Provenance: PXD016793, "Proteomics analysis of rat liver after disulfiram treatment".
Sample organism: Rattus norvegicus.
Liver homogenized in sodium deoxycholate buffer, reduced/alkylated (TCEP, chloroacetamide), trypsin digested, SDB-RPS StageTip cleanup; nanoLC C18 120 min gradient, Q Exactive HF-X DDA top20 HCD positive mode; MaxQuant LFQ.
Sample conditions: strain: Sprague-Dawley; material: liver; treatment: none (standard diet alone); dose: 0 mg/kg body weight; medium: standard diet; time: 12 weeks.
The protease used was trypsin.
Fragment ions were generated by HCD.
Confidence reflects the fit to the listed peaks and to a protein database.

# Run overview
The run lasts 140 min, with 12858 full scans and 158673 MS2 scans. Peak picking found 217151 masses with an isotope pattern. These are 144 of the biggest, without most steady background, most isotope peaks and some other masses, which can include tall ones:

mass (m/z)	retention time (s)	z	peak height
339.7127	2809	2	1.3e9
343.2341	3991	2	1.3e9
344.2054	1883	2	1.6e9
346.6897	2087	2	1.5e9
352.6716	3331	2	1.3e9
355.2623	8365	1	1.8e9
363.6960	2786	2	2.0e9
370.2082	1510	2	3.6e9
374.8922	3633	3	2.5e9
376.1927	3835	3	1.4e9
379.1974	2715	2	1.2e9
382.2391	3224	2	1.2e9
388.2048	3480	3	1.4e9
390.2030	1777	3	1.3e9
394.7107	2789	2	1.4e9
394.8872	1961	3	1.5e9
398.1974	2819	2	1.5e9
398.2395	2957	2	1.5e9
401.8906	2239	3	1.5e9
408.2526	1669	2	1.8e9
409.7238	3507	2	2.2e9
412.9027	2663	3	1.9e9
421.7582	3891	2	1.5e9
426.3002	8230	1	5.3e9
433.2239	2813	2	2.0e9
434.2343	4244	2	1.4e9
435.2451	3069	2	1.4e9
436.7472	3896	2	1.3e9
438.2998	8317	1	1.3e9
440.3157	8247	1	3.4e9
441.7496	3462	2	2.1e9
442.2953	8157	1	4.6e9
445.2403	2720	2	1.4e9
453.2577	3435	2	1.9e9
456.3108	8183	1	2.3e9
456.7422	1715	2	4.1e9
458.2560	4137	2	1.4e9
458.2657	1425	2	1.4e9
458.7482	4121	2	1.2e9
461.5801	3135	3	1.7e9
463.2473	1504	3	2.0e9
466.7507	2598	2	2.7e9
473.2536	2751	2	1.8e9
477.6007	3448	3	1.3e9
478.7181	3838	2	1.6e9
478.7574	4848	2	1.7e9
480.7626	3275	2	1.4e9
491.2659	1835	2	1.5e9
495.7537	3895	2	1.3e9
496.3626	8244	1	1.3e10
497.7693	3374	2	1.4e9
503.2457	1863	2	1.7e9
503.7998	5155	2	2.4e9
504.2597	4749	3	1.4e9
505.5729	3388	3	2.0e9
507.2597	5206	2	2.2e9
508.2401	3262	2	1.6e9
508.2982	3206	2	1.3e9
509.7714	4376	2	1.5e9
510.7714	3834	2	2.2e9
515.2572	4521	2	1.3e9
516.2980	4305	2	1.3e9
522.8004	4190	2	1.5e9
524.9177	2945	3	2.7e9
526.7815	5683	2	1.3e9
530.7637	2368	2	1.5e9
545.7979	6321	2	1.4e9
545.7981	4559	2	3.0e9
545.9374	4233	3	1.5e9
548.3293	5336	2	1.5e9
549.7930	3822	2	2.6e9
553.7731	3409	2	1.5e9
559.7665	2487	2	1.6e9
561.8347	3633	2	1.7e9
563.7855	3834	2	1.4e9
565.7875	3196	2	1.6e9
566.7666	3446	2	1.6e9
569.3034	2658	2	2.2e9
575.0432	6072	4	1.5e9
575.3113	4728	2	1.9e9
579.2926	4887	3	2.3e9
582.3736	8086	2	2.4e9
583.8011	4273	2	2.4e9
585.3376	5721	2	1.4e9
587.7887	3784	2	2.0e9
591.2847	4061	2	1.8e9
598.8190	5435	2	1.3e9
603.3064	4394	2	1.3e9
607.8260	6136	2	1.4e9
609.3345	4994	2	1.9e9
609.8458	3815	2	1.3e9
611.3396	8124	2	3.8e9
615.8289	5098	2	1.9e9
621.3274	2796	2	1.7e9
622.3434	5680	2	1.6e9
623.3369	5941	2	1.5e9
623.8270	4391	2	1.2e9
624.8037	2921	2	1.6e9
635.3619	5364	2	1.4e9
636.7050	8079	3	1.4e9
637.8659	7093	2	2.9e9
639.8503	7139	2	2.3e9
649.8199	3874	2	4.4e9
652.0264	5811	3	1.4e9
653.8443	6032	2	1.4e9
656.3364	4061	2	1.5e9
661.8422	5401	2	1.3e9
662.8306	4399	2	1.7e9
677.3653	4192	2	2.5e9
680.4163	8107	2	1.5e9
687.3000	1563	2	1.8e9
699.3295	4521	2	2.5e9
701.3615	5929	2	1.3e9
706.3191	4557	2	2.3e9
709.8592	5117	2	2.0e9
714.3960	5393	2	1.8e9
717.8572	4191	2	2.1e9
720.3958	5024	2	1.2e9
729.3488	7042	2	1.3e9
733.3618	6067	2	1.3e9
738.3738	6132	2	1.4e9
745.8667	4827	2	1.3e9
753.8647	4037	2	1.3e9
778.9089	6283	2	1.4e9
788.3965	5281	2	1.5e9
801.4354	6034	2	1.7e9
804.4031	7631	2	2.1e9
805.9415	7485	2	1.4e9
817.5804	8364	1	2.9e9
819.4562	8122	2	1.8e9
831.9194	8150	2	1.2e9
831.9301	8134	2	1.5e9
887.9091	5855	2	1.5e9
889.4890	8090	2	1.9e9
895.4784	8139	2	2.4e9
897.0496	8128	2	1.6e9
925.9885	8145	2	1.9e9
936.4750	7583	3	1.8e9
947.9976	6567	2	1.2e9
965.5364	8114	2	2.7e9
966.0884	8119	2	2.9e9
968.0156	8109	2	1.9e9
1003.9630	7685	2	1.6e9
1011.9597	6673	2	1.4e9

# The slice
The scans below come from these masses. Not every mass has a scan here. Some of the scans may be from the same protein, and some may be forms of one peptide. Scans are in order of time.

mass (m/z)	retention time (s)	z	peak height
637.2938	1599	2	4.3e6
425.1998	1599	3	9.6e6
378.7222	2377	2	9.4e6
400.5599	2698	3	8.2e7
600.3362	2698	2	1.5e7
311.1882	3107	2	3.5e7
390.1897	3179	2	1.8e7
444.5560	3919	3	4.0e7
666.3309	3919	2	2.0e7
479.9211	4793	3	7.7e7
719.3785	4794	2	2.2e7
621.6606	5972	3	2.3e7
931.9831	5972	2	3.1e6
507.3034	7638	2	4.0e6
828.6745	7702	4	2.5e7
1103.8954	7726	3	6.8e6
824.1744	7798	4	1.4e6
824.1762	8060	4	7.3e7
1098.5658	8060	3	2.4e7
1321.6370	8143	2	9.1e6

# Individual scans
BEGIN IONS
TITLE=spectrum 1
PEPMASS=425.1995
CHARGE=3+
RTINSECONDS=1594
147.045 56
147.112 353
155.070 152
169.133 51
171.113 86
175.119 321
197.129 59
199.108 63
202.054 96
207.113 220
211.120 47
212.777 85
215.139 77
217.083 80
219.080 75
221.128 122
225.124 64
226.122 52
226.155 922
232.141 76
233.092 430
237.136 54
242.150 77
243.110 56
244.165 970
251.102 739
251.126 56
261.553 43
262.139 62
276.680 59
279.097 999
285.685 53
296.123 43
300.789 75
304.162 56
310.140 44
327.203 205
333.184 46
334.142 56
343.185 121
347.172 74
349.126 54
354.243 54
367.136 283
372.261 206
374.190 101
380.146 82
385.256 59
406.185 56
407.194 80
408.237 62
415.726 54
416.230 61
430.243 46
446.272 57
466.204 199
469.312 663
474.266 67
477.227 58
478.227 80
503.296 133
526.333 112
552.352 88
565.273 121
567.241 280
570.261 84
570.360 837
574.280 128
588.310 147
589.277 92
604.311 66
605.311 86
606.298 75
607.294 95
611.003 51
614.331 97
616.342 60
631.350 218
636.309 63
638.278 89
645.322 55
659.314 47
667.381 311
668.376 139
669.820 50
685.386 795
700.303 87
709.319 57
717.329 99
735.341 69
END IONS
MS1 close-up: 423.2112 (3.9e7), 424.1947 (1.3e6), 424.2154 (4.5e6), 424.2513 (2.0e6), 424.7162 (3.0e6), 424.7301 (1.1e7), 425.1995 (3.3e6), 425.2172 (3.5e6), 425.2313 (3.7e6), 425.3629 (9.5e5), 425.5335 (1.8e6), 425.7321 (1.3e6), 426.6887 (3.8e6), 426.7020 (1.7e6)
Peptide: DNHVVAAGSM(ox)EK (90%)
Peak annotations: y1 at 147.112, y5 at 567.241, y6 at 638.278, y7 at 709.319, b3 at 367.136, b4 at 466.204, b5 at 565.273, b6 at 636.309, y6-CH4SO at 574.280, y7-CH4SO at 645.322, b3-H2O at 349.126

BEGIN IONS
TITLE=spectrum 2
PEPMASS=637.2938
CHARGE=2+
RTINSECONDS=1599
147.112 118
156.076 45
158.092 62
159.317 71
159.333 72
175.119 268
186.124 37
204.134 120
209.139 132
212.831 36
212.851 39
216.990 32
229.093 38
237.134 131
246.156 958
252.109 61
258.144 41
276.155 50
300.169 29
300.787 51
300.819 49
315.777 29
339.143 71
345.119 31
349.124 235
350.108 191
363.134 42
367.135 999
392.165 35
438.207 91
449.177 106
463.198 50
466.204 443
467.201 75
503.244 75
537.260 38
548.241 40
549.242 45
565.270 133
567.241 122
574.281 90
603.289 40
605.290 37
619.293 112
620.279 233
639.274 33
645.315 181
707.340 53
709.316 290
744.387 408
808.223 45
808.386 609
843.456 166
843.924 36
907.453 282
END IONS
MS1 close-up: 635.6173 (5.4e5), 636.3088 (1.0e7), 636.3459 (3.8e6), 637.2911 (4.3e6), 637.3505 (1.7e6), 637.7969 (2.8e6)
Same neutral mass as scan 1, in a different charge state and at about the same time. Recurring here: that scan's b3, b4, b5, y1, y5 and y7.
Peptide: DNHVVAAGSM(ox)EK (99%)
Peak annotations: y1 at 147.112, y2 at 276.155, y5 at 567.241, y7 at 709.316, y8 at 808.386, y9 at 907.453, b3 at 367.135, b4 at 466.204, b5 at 565.270, b7 at 707.340, y2-H2O at 258.144, y5-CH4SO at 503.244, y6-CH4SO at 574.281, y7-CH4SO at 645.315, y8-CH4SO at 744.387, y9-CH4SO at 843.456, b3-H2O at 349.124, b3-NH3 at 350.108, b4-NH3 at 449.177, b5-NH3 at 548.241, a3 at 339.143, a4 at 438.207, HV-CO internal at 209.139, HV internal at 237.134, NH internal at 252.109, AGSM(ox) internal at 363.134

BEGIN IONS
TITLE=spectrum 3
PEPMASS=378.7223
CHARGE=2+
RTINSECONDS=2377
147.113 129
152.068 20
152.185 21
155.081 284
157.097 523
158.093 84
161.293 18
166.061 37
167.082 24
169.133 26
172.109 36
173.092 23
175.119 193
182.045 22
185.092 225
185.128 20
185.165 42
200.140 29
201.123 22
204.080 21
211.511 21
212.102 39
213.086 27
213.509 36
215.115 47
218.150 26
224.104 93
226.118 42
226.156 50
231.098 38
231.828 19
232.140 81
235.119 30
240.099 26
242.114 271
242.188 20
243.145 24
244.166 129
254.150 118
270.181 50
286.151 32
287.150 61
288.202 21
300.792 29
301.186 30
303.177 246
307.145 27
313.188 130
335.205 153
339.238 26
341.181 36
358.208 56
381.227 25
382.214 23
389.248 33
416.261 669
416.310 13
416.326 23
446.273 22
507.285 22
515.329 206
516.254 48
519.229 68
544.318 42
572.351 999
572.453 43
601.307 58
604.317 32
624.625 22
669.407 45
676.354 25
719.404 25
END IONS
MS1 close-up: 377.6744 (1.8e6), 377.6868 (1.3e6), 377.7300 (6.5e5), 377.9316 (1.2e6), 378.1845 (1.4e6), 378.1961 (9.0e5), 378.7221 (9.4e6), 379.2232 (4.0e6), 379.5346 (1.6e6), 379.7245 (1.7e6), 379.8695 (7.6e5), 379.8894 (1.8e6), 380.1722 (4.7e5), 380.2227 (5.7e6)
Peptide: SPGVLAGR (99%)
Peak annotations: y1 at 175.119, y2 at 232.140, y3 at 303.177, y4 at 416.261, y5 at 515.329, y6 at 572.351, y7 at 669.407, y7++ at 335.205, b2 at 185.092, b3 at 242.114, b4 at 341.181, y1-NH3 at 158.093, y2-NH3 at 215.115, y3-NH3 at 286.151, b2-H2O at 167.082, b3-H2O at 224.104, a2 at 157.097, a4 at 313.188, PG internal at 155.081, LA internal at 185.128, PGV internal at 254.150, GVL internal at 270.181

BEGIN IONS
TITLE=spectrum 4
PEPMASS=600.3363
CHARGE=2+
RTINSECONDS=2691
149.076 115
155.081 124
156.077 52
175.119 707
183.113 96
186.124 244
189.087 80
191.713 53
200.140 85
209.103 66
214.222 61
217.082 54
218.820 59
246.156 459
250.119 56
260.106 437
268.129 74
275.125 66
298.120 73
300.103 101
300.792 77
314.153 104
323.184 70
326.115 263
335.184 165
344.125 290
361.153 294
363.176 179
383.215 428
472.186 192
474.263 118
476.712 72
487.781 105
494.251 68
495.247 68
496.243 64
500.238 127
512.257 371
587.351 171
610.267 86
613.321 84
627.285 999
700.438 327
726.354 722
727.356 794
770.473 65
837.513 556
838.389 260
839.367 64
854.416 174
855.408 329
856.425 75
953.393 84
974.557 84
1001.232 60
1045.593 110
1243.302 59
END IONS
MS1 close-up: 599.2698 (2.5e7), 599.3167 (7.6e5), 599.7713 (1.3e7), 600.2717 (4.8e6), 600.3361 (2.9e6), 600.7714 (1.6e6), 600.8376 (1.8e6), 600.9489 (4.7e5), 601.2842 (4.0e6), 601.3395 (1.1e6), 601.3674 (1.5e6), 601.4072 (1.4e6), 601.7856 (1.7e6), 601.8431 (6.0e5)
Peptide: GPAHHLLLGER (99%)
Peak annotations: y1 at 175.119, y4 at 474.263, y5 at 587.351, y6 at 700.438, y8 at 974.557, y8++ at 487.781, y9 at 1045.593, b2 at 155.081, b4 at 363.176, b5 at 500.238, b6 at 613.321, a4 at 335.184

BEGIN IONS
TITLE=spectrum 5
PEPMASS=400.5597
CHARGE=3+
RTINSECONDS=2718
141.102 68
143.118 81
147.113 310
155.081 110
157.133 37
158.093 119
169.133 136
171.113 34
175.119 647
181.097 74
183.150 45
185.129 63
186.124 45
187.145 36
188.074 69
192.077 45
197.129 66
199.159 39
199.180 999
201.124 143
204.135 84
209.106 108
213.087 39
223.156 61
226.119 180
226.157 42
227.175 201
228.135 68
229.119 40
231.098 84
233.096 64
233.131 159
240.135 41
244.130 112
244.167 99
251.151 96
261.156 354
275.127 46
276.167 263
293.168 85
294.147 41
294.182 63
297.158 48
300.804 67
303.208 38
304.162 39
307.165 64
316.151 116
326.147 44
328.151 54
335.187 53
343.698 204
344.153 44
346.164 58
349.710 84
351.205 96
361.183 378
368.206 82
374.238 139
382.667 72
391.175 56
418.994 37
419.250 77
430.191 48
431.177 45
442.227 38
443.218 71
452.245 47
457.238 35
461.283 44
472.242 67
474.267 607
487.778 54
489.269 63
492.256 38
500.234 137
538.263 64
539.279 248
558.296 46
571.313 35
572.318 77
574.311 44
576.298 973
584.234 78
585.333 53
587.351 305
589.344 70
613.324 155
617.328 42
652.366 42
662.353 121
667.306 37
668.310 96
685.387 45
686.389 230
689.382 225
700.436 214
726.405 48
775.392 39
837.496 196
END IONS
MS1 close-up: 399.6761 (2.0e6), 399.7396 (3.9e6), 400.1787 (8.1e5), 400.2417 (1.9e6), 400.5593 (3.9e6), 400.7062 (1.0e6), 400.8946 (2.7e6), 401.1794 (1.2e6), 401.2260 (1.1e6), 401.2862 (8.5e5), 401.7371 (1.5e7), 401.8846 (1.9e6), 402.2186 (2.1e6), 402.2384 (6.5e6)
Same neutral mass as scan 4, at another charge and at about the same time. Shared peaks include that scan's b2, b5, b6, y1, y4, y5, y6 and y8++.
Peptide: GPAHHLLLGER (99%)
Peak annotations: y1 at 175.119, y2 at 304.162, y3 at 361.183, y3++ at 181.097, y4 at 474.267, y5 at 587.351, y5++ at 294.182, y6 at 700.436, y7 at 837.496, y7++ at 419.250, y8++ at 487.778, b2 at 155.081, b3 at 226.119, b5 at 500.234, b6 at 613.324, b6++ at 307.165, b7 at 726.405, y1-NH3 at 158.093, y3-NH3 at 344.153, y4-NH3 at 457.238, a5 at 472.242, AHH internal at 346.164, PAHH internal at 443.218

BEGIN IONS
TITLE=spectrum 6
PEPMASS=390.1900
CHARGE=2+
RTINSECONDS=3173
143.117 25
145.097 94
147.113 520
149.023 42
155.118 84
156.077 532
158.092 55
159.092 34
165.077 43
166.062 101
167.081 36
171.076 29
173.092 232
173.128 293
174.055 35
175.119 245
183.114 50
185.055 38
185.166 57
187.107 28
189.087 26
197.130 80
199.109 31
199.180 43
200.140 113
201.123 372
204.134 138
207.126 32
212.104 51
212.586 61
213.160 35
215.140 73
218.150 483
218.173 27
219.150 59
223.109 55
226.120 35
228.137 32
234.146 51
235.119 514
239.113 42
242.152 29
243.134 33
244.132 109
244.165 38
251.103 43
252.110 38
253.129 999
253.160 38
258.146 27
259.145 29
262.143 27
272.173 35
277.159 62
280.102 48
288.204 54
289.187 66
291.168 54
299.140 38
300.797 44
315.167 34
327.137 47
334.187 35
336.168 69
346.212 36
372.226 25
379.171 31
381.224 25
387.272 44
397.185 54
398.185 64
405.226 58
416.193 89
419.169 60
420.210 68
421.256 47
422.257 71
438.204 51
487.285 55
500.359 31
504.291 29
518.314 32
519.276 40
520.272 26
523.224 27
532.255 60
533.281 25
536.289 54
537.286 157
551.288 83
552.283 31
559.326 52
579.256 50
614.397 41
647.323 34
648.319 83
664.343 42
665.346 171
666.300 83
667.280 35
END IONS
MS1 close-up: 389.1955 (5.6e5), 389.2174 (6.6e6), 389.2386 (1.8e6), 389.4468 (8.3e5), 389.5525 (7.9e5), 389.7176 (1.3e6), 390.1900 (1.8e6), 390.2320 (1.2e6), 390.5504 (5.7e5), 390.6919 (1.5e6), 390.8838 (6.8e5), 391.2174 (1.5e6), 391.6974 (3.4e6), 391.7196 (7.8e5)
Peptide: LSGQC(cam)SK (90%)
Peak annotations: y1 at 147.113, y2 at 234.146, y5 at 579.256, b2 at 201.123, b3 at 258.146, b2-H2O at 183.114, a2 at 173.128

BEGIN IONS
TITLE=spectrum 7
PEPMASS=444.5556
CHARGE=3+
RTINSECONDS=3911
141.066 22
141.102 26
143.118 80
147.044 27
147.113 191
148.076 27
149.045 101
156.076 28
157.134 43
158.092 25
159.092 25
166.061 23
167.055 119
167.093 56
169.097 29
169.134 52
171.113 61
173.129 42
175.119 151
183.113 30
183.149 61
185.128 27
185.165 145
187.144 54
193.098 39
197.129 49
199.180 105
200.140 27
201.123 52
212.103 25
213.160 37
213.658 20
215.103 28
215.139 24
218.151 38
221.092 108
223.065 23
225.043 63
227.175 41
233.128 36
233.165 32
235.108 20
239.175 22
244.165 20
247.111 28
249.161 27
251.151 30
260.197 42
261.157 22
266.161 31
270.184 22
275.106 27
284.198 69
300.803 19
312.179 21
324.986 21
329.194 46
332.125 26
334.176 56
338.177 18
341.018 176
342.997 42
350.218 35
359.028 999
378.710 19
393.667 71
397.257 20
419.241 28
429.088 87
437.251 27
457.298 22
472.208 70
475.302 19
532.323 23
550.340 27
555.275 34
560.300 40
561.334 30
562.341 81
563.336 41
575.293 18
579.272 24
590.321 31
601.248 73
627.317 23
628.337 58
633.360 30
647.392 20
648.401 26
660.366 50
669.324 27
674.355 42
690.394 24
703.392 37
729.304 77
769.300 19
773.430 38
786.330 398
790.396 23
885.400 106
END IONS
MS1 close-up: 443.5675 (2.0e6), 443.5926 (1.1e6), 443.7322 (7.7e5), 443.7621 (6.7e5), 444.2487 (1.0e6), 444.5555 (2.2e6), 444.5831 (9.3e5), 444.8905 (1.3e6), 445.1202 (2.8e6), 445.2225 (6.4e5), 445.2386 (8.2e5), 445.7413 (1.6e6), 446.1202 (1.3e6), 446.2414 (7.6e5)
Peptide: YGLLVGGAEC(cam)HR (99%)
Peak annotations: y1 at 175.119, y2 at 312.179, y3 at 472.208, y4 at 601.248, y6 at 729.304, y7 at 786.330, y7++ at 393.667, y8 at 885.400, b2 at 221.092, b3 at 334.176, b7 at 660.366, b11++ at 579.272, y1-NH3 at 158.092, y7-NH3 at 769.300, a2 at 193.098, GLL internal at 284.198
Further peaks fit a co-eluting peptide: VIHSILNSSYAK [z=3] - y1 at 147.113, b2 at 213.160, y2 at 218.151, b3 at 350.218, b4 at 437.251, y5 at 555.275, y6 at 669.324

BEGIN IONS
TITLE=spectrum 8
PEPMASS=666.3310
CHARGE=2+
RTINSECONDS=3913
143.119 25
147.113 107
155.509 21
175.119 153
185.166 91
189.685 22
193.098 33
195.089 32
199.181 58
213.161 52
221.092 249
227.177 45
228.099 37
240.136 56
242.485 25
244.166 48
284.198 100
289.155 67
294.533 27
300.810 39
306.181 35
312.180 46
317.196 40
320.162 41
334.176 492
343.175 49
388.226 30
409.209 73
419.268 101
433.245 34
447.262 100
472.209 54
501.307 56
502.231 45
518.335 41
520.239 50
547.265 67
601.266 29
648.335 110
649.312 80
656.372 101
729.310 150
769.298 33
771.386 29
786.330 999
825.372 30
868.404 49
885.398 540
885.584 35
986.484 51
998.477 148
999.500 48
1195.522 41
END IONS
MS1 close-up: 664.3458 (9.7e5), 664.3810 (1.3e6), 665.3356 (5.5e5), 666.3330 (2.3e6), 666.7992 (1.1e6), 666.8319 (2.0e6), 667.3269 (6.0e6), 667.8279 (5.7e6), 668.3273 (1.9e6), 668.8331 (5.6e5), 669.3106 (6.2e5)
The same neutral mass as scan 7, at another charge and at about the same time. Shared peaks include that scan's b2, b3, y1, y2, y3, y6, y7 and y8.
Peptide: YGLLVGGAEC(cam)HR (99%)
Peak annotations: y1 at 175.119, y2 at 312.180, y3 at 472.209, y6 at 729.310, y7 at 786.330, y8 at 885.398, y9 at 998.477, b2 at 221.092, b3 at 334.176, b4 at 447.262, y7-NH3 at 769.298, a2 at 193.098, a3 at 306.181, a4 at 419.268, LV-CO internal at 185.166, LL-CO internal at 199.181, LV internal at 213.161, LL internal at 227.177, GLL internal at 284.198

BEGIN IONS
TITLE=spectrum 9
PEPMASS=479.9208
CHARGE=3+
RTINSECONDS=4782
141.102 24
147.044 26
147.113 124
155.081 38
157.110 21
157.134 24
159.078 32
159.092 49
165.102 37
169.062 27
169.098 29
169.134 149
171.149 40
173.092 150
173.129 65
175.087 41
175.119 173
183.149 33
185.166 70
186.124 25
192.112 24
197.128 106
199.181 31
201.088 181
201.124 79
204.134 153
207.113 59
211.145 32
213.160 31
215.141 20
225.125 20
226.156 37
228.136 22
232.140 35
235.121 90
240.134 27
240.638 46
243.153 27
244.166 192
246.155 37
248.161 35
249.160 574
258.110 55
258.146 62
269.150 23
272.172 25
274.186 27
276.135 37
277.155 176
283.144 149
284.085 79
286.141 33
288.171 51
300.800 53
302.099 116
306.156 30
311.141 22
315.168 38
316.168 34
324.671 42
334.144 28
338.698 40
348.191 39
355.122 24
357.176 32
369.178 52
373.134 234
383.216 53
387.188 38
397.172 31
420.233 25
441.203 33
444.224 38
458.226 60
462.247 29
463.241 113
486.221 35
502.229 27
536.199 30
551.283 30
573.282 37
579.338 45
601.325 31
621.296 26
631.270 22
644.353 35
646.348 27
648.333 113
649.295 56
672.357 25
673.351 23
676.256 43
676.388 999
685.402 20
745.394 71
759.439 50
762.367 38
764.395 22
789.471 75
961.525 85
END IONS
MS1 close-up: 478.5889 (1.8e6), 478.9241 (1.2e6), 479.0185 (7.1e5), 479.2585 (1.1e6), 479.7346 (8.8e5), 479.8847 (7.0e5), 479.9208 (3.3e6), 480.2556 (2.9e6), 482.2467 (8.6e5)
Peptide: LYAEGDIPVPHAR (99%)
Peak annotations: y1 at 175.119, y2 at 246.155, y3 at 383.216, y3++ at 192.112, y4++ at 240.638, y5 at 579.338, y6 at 676.388, y6++ at 338.698, y7 at 789.471, y9 at 961.525, b2 at 277.155, b3 at 348.191, b7 at 762.367, y1-H2O at 157.110, y4-NH3 at 463.241, b6-H2O at 631.270, a2 at 249.160, AEG internal at 258.110, EGD-H2O internal at 284.085, GDI internal at 286.141, EGD internal at 302.099, PHA internal at 306.156, AEGD internal at 373.134

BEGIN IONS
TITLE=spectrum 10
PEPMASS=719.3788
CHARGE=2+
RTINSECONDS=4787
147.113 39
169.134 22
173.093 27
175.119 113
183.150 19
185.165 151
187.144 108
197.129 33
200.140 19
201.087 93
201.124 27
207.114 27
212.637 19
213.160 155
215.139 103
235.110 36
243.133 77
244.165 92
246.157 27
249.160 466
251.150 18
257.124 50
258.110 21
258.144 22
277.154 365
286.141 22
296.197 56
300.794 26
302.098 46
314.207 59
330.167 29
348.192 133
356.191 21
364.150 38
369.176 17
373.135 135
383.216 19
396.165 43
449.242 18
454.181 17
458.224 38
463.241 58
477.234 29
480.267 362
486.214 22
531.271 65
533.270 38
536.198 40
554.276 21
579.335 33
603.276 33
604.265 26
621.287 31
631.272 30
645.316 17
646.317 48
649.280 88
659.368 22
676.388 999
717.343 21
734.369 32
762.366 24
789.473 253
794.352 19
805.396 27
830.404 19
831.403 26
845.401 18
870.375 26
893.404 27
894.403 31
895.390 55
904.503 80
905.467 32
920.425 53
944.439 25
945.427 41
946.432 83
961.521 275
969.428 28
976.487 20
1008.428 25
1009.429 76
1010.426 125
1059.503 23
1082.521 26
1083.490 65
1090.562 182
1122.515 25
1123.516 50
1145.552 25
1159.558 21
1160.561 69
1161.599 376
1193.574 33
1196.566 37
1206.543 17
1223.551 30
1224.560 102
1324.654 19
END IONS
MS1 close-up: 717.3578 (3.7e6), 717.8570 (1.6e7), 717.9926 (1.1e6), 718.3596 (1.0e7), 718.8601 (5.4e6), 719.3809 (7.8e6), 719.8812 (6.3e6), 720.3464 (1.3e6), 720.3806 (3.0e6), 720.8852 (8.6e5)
The same neutral mass as scan 9, in a different charge state and at about the same time. Shared peaks include scan 9's b7, y1, y2, y3, y5, y6, y7 and y9.
Peptide: LYAEGDIPVPHAR (99%)
Peak annotations: y1 at 175.119, y2 at 246.157, y3 at 383.216, y4 at 480.267, y5 at 579.335, y6 at 676.388, y7 at 789.473, y8 at 904.503, y9 at 961.521, y10 at 1090.562, y11 at 1161.599, y12 at 1324.654, b2 at 277.154, b3 at 348.192, b4 at 477.234, b6 at 649.280, b7 at 762.366, y4-NH3 at 463.241, y6-NH3 at 659.368, b6-H2O at 631.272, a2 at 249.160, a4 at 449.242, a6 at 621.287, a7 at 734.369, PV-CO internal at 169.134, AE-CO internal at 173.093, PV internal at 197.129, AE internal at 201.087, AEG internal at 258.110, GDI internal at 286.141, EGD internal at 302.098, YAE internal at 364.150, AEGD internal at 373.135
Further peaks fit a co-eluting peptide: VLTLDTM(ox)NPC(cam)VR [z=2] - b2 at 213.160, b3 at 314.207, y4 at 531.271, y5 at 645.316, y8 at 1008.428

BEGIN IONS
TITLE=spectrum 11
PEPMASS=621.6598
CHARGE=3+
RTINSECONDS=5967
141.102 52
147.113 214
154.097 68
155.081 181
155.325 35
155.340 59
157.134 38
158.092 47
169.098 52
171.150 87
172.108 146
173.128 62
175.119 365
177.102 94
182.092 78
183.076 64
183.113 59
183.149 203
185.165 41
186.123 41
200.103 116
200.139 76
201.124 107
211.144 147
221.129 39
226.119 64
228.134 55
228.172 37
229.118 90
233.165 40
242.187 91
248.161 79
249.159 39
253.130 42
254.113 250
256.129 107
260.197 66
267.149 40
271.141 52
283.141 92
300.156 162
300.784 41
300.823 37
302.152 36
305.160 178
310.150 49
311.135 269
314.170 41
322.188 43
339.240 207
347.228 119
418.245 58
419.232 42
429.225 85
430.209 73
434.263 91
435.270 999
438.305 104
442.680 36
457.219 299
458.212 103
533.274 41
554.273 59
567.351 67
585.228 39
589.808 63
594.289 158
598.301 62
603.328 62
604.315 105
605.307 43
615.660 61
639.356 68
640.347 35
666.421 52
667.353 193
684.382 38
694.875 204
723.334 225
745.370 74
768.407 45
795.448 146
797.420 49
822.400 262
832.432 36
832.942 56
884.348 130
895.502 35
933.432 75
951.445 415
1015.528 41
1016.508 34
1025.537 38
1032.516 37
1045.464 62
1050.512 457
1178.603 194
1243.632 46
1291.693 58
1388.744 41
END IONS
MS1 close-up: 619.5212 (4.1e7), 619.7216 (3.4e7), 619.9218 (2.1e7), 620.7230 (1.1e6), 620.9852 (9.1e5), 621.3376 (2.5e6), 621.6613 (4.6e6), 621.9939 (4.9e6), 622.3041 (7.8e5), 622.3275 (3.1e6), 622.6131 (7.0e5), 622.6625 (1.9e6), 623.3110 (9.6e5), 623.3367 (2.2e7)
Peptide: QAAGFPLKVEVEC(cam)SSLK (99%)
Peak annotations: y1 at 147.113, y2 at 260.197, y3 at 347.228, y4 at 434.263, y5 at 594.289, y6 at 723.334, y7 at 822.400, y8 at 951.445, y9 at 1050.512, y10 at 1178.603, y10++ at 589.808, y11 at 1291.693, y12 at 1388.744, y12++ at 694.875, y13++ at 768.407, y15++ at 832.432, b2 at 200.103, b3 at 271.141, y2-H2O at 242.187, y8-H2O at 933.432, b2-H2O at 182.092, b2-NH3 at 183.076, b3-H2O at 253.130, b3-NH3 at 254.113, b4-H2O at 310.150, b4-NH3 at 311.135, b5-H2O at 457.219, b6-H2O at 554.273, b7-H2O at 667.353, b8-H2O at 795.448, b9-NH3 at 895.502, a2 at 172.108, p-H2O+++ at 615.660, SL-CO internal at 173.128, SL-H2O internal at 183.113, PL-CO internal at 183.149, SL internal at 201.124, PL internal at 211.144, KV internal at 228.172, VE internal at 229.118, GFP internal at 302.152, PLK internal at 339.240, PLKV internal at 438.305, PLKVE internal at 567.351, PLKVEV internal at 666.421

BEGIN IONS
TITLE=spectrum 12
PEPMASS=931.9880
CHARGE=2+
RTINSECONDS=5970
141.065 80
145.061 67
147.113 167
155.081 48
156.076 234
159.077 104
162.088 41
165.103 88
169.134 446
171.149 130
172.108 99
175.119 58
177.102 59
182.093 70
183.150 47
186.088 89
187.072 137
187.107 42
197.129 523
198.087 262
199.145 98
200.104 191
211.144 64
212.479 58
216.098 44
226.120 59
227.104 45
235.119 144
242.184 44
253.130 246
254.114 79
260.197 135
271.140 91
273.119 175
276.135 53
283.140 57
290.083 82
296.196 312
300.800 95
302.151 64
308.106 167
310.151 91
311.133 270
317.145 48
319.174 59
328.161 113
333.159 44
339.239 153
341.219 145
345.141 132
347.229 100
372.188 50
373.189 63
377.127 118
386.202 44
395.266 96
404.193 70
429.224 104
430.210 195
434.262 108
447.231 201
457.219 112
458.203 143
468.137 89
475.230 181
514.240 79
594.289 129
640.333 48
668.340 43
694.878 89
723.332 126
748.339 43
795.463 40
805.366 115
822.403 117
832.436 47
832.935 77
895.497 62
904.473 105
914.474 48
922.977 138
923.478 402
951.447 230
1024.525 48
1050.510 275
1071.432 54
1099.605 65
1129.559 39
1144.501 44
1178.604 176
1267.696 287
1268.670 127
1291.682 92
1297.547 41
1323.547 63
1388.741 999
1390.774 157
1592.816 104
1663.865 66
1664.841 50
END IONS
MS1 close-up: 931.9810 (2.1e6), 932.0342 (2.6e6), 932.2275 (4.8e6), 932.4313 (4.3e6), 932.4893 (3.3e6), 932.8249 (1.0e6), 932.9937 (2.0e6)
Same neutral mass as scan 11, in a different charge state and at about the same time. Shared peaks include scan 11's y7, y8, y9, y10, y11, y12, y12++ and y15++.
Peptide: QAAGFPLKVEVEC(cam)SSLK (99%)
Peak annotations: y1 at 147.113, y2 at 260.197, y3 at 347.229, y4 at 434.262, y5 at 594.289, y6 at 723.332, y7 at 822.403, y8 at 951.447, y9 at 1050.510, y10 at 1178.604, y11 at 1291.682, y12 at 1388.741, y12++ at 694.878, y14 at 1592.816, y15 at 1663.865, y15++ at 832.436, b2 at 200.104, b3 at 271.140, b4 at 328.161, b5 at 475.230, y2-H2O at 242.184, y7-NH3 at 805.366, b2-H2O at 182.093, b3-H2O at 253.130, b3-NH3 at 254.114, b4-H2O at 310.151, b4-NH3 at 311.133, b5-H2O at 457.219, b5-NH3 at 458.203, b7-NH3 at 668.340, b8-H2O at 795.463, b9-NH3 at 895.497, a2 at 172.108, a5 at 447.231, p-H2O++ at 922.977, p-NH3++ at 923.478, PL-CO internal at 183.150, PL internal at 211.144, AGF internal at 276.135, GFP internal at 302.151, PLK internal at 339.239, AGFP internal at 373.189, y15++ M+1 at 832.935

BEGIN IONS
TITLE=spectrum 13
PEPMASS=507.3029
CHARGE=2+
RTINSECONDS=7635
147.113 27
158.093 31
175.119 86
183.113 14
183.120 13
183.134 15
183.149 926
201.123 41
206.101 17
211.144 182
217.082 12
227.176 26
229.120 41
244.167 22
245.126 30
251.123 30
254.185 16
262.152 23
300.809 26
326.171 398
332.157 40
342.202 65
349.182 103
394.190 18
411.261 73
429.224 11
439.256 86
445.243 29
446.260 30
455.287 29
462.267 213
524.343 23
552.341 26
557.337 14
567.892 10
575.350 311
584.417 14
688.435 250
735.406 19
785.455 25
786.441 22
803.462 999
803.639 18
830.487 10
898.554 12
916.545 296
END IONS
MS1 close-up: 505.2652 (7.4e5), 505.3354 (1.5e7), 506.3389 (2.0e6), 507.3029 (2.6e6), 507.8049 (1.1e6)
Peptide: VPEIISSIR (65%)
Peak annotations: y1 at 175.119, y4 at 462.267, y5 at 575.350, y6 at 688.435, b3 at 326.171, b4 at 439.256, b5 at 552.341, y1-NH3 at 158.093, y4-NH3 at 445.243, y5-H2O at 557.337, a4 at 411.261, a5 at 524.343

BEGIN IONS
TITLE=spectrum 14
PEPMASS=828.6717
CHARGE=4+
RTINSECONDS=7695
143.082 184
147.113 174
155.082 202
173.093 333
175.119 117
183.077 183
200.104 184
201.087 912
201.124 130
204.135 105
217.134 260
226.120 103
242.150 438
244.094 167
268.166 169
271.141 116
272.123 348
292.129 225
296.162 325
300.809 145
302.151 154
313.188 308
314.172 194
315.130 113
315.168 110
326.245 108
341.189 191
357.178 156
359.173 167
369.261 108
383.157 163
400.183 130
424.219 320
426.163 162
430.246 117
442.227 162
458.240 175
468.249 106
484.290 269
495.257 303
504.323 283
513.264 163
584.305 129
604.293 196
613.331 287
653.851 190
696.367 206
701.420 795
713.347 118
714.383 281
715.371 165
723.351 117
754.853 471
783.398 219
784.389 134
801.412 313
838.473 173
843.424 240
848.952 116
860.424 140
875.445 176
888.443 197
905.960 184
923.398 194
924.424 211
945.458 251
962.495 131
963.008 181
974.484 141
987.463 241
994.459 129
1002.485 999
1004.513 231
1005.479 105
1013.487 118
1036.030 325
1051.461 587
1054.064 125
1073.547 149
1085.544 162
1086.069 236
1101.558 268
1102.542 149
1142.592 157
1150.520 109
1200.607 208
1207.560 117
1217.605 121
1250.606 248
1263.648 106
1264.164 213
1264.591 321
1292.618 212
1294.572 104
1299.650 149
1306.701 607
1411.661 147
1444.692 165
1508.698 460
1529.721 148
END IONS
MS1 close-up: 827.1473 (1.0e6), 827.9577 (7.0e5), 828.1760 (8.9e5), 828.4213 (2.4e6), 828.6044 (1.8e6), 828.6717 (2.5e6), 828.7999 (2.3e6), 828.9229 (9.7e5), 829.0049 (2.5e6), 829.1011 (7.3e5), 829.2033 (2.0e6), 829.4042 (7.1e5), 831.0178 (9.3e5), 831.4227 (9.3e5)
Peptide: EALQAAEAGADLVM(ox)LDN(deam)FKPEELHPTAATLK via the M+1 peak (50%) or EALQAAEAGADLVM(ox)LDNFKPEELHPTAATLK via the M+2 peak (40%)
Peak annotations, taking the likeliest candidate: y1 at 147.113, y7 at 701.420, y8 at 838.473, y12 at 1306.701, y12++ at 653.851, y15++ at 848.952, y17++ at 963.008, y19++ at 1086.069, y20++ at 1142.592, y23++ at 1264.164, y24++ at 1299.650, b2 at 201.087, b3 at 314.172, b4 at 442.227, b5 at 513.264, b6 at 584.305, b7 at 713.347, b8 at 784.389, y19-CH4SO++ at 1054.064, b2-H2O at 183.077, b3-H2O at 296.162, b4-H2O at 424.219, b5-H2O at 495.257, b19-NH3++ at 994.459, a2 at 173.093, AGA internal at 200.104, GAD internal at 244.094, QAA internal at 271.141, AAE internal at 272.123, ALQ internal at 313.188, AGAD internal at 315.130, GADL internal at 357.178, QAAE internal at 400.183

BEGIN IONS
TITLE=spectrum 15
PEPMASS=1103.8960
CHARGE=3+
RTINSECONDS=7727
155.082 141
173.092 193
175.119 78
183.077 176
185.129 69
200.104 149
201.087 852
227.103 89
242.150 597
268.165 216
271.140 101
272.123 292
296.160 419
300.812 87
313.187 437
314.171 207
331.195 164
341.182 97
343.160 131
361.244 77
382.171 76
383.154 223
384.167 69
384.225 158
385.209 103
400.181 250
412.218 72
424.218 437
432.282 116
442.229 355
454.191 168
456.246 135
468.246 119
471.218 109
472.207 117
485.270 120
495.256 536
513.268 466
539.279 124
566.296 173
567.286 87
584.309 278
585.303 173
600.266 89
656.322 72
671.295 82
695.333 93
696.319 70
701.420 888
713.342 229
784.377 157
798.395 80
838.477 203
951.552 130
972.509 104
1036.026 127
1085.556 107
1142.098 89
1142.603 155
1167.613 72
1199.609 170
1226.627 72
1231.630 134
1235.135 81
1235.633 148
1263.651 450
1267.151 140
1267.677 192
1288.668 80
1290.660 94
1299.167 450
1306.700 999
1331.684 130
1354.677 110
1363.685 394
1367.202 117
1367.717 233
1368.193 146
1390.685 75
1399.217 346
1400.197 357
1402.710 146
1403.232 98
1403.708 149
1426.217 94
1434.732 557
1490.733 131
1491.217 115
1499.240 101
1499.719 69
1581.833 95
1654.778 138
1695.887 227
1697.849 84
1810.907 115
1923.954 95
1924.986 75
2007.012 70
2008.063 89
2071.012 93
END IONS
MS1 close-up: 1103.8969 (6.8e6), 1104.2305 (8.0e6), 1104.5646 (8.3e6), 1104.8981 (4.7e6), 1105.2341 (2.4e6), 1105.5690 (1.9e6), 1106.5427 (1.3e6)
Peptide: EALQAAEAGADLVM(ox)LDNFKPEELHPTAATLK (99%)
Peak annotations: y3 at 361.244, y4 at 432.282, y7 at 701.420, y8 at 838.477, y9 at 951.552, y12 at 1306.700, y14 at 1581.833, y15 at 1695.887, y16 at 1810.907, y18 at 2071.012, y18++ at 1036.026, y19++ at 1085.556, y20++ at 1142.098, y21++ at 1199.609, y22++ at 1235.135, y23++ at 1263.651, y24++ at 1299.167, y25++ at 1363.685, y26++ at 1399.217, y27++ at 1434.732, b2 at 201.087, b3 at 314.171, b4 at 442.229, b5 at 513.268, b6 at 584.309, b7 at 713.342, b8 at 784.377, b15 at 1499.719, y12-H2O at 1288.668, y21-CH4SO++ at 1167.613, y22-NH3++ at 1226.627, y24-NH3++ at 1290.660, y25-CH4SO++ at 1331.684, y25-H2O++ at 1354.677, y26-CH4SO++ at 1367.202, y26-NH3++ at 1390.685, y27-NH3++ at 1426.217, b2-H2O at 183.077, b3-H2O at 296.160, b4-H2O at 424.218, b5-H2O at 495.256, b6-H2O at 566.296, b6-NH3 at 567.286, b7-H2O at 695.333, b7-NH3 at 696.319, a2 at 173.092, a5 at 485.270, AL internal at 185.129, QA internal at 200.104, PE internal at 227.103, LQ internal at 242.150, QAA internal at 271.140, AAE internal at 272.123, ALQ internal at 313.187, PTAA internal at 341.182, LDN internal at 343.160, ALQA internal at 384.225, QAAE internal at 400.181, y20++ M+1 at 1142.603, y22++ M+1 at 1235.633

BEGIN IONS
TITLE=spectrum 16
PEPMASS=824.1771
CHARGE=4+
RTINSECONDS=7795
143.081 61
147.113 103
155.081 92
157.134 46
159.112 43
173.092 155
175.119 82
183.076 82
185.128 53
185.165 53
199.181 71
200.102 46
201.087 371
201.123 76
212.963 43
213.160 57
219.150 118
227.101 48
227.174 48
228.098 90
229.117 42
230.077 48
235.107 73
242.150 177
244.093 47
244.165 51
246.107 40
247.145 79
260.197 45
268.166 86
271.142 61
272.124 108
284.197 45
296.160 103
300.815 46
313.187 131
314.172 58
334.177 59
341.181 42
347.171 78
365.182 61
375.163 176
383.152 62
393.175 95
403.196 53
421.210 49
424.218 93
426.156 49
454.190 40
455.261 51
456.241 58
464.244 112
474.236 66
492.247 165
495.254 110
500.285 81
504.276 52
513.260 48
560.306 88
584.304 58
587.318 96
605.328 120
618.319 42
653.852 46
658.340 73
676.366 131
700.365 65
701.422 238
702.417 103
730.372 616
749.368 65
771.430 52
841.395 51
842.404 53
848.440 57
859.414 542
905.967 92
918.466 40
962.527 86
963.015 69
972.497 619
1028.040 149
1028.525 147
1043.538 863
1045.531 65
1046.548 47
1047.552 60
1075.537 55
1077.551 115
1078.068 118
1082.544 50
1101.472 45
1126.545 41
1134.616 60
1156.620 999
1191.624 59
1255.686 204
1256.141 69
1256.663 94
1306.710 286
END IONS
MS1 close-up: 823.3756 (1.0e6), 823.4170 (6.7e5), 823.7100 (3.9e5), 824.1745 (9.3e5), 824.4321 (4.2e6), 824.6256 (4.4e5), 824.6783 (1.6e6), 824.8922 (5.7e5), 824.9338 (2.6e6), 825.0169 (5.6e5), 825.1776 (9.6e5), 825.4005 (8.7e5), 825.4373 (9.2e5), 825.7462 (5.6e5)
Against scan 15, the neutral mass is about 15.99 Da lighter. Shared peaks include that scan's b2, b3, b5, b6, y7 and y12. Shifted by that mass, divided by the ion's charge: that scan's y18++ to 1028.040, y19++ to 1077.551, y21++ to 1191.624.
Peptide: EALQAAEAGADLVMLDNFKPEELHPTAATLK (99%)
Peak annotations: y1 at 147.113, y2 at 260.197, y7 at 701.422, y11++ at 605.328, y12 at 1306.710, y12++ at 653.852, y15++ at 848.440, y16++ at 905.967, y17++ at 962.527, y18++ at 1028.040, y19++ at 1077.551, y21++ at 1191.624, b2 at 201.087, b3 at 314.172, b5 at 513.260, b6 at 584.304, b9 at 841.395, b2-H2O at 183.076, b3-H2O at 296.160, b4-H2O at 424.218, b5-H2O at 495.254, a2 at 173.092, AGA internal at 200.102, GAD internal at 244.093, QAA internal at 271.142, AAE internal at 272.124, ALQ internal at 313.187, PTAA internal at 341.181, b9 M+1 at 842.404
Further peaks fit a co-eluting peptide: ASSFVLALEPELESR [z=2] - y1 at 175.119, b3 at 246.107, b4 at 393.175, b5 at 492.247, y4 at 504.276, b7 at 676.366, y6 at 730.372, y7 at 859.414, y8 at 972.497, y9 at 1043.538, y10 at 1156.620, y11 at 1255.686

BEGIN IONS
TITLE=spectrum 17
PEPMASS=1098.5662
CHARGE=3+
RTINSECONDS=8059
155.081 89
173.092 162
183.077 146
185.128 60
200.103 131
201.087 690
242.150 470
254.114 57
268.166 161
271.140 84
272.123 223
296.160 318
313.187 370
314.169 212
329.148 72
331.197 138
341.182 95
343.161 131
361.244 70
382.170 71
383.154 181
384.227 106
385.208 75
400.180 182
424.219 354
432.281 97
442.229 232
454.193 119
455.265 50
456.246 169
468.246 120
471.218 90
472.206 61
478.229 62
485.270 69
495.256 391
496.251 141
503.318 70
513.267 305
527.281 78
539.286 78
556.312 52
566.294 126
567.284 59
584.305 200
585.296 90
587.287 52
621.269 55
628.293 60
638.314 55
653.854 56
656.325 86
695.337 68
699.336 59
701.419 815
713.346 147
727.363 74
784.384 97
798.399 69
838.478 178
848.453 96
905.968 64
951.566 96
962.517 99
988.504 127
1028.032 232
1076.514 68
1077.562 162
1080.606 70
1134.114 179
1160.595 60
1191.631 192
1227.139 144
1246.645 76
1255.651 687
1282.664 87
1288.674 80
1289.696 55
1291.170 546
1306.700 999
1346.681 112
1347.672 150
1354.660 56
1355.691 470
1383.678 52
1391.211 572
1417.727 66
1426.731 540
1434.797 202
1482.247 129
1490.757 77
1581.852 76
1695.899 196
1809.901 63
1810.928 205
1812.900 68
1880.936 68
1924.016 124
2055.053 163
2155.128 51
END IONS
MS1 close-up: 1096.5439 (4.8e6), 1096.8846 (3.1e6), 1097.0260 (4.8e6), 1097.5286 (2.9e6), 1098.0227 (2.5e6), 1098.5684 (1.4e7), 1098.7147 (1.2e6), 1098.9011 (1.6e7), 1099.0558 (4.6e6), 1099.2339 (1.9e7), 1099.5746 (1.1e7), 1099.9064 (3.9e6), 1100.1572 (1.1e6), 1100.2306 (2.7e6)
Same neutral mass as scan 16, in a different charge state, but 4 min later. Shared peaks include that scan's y12, y12++, y15++, y16++, y17++, y18++, y19++ and y21++.
Peptide: EALQAAEAGADLVMLDNFKPEELHPTAATLK (99%)
Peak annotations: y3 at 361.244, y4 at 432.281, y5 at 503.318, y7 at 701.419, y8 at 838.478, y9 at 951.566, y10 at 1080.606, y12 at 1306.700, y12++ at 653.854, y13 at 1434.797, y14 at 1581.852, y15 at 1695.899, y15++ at 848.453, y16 at 1810.928, y16++ at 905.968, y17 at 1924.016, y17++ at 962.517, y18 at 2055.053, y18++ at 1028.032, y19++ at 1077.562, y20++ at 1134.114, y21++ at 1191.631, y22++ at 1227.139, y23++ at 1255.651, y24++ at 1291.170, y25++ at 1355.691, y26++ at 1391.211, y27++ at 1426.731, y28++ at 1490.757, b2 at 201.087, b3 at 314.169, b4 at 442.229, b5 at 513.267, b6 at 584.305, b7 at 713.346, b8 at 784.384, y23-H2O++ at 1246.645, y24-NH3++ at 1282.664, y25-H2O++ at 1346.681, y27-H2O++ at 1417.727, y28-NH3++ at 1482.247, b2-H2O at 183.077, b3-H2O at 296.160, b4-H2O at 424.219, b5-H2O at 495.256, b6-H2O at 566.294, b7-H2O at 695.337, a2 at 173.092, a5 at 485.270, a6 at 556.312, AL internal at 185.128, QA internal at 200.103, LQ internal at 242.150, AAE-H2O internal at 254.114, QAA internal at 271.140, AAE internal at 272.123, ALQ internal at 313.187, AEAG internal at 329.148, PTAA internal at 341.182, LDN internal at 343.161, ALQA internal at 384.227, QAAE internal at 400.180

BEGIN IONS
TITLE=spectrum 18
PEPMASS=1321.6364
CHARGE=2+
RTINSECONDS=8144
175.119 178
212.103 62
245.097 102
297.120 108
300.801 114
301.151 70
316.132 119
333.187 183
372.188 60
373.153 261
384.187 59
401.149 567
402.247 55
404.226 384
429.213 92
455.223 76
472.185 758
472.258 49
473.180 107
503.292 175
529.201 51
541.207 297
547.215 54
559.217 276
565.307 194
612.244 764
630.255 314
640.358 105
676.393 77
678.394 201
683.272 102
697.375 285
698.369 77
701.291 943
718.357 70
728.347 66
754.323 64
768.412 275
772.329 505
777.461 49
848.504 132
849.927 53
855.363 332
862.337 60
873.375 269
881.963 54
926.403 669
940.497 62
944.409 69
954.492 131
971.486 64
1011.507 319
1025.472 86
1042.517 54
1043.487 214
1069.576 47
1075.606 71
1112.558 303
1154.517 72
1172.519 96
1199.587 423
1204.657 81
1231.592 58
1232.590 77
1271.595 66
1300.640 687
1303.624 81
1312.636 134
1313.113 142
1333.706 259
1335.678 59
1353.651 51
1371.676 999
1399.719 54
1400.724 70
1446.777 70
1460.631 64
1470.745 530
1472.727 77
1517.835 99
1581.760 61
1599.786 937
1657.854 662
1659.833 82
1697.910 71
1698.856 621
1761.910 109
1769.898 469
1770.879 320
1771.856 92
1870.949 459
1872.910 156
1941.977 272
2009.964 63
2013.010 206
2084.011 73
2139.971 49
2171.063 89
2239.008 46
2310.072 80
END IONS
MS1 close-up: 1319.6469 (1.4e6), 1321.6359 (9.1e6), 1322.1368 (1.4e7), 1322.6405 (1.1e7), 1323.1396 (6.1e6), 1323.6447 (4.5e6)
Peptide: C(pyrocam)SGIASAAATAVEVATSTGWAGHVAGTR (70%)
Peak annotations: y1 at 175.119, y3 at 333.187, y4 at 404.226, y5 at 503.292, y6 at 640.358, y7 at 697.375, y8 at 768.412, y9 at 954.492, y10 at 1011.507, y11 at 1112.558, y12 at 1199.587, y13 at 1300.640, y14 at 1371.676, y15 at 1470.745, y16 at 1599.786, y17 at 1698.856, y17++ at 849.927, y18 at 1769.898, y19 at 1870.949, y20 at 1941.977, y20++ at 971.486, y21 at 2013.010, y22++ at 1042.517, y23 at 2171.063, b4 at 401.149, b5 at 472.185, b6 at 559.217, b7 at 630.255, b8 at 701.291, b9 at 772.329, b10 at 873.375, b11 at 944.409, b12 at 1043.487, b13 at 1172.519, b14 at 1271.595, b23 at 2139.971, b24 at 2239.008, b25 at 2310.072, y14-H2O at 1353.651, y16-H2O at 1581.760, b6-H2O at 541.207, b7-H2O at 612.244, b8-H2O at 683.272, b9-H2O at 754.323, b10-H2O at 855.363, b11-H2O at 926.403, b12-H2O at 1025.472, b13-H2O at 1154.517, a4 at 373.153, p-H2O++ at 1312.636, p-NH3++ at 1313.113, ASAA internal at 301.151

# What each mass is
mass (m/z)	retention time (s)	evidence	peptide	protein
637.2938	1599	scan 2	DNHVVAAGSM(ox)EK	Qprt
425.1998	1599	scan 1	DNHVVAAGSM(ox)EK	Qprt
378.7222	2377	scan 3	SPGVLAGR	Qprt
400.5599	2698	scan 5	GPAHHLLLGER	Qprt
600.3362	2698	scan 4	GPAHHLLLGER	Qprt
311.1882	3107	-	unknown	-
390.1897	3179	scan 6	LSGQC(cam)SK	Tbc1d1
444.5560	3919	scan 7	YGLLVGGAEC(cam)HR	Qprt
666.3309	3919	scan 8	YGLLVGGAEC(cam)HR	Qprt
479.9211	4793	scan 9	LYAEGDIPVPHAR	Qprt
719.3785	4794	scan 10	LYAEGDIPVPHAR	Qprt
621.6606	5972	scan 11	QAAGFPLKVEVEC(cam)SSLK	Qprt
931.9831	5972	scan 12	QAAGFPLKVEVEC(cam)SSLK	Qprt
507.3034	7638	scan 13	VPEIISSIR (uncertain)	Tbc1d1, if the peptide is right
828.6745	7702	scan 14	EALQAAEAGADLVM(ox)LDN(deam)FKPEELHPTAATLK via the M+1 peak (uncertain)	Qprt
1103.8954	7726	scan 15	EALQAAEAGADLVM(ox)LDNFKPEELHPTAATLK	Qprt
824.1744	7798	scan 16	EALQAAEAGADLVMLDNFKPEELHPTAATLK	Qprt
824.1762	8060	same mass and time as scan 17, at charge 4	EALQAAEAGADLVMLDNFKPEELHPTAATLK	Qprt
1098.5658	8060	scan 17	EALQAAEAGADLVMLDNFKPEELHPTAATLK	Qprt
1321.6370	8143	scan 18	C(pyrocam)SGIASAAATAVEVATSTGWAGHVAGTR (uncertain)	Qprt, if the peptide is right

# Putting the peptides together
- Scans 1, 2, 3, 4, 5, 7, 8, 9, 10, 11, 12, 14, 15, 16 and 17: 7 peptides of Nicotinate-nucleotide pyrophosphorylase [carboxylating] (Qprt, Q5I0M2). These scans cover residues 50-57, 92-102, 150-161, 172-183, 190-237 and 285-297 of its 299 residues. Scan 18 may belong here too.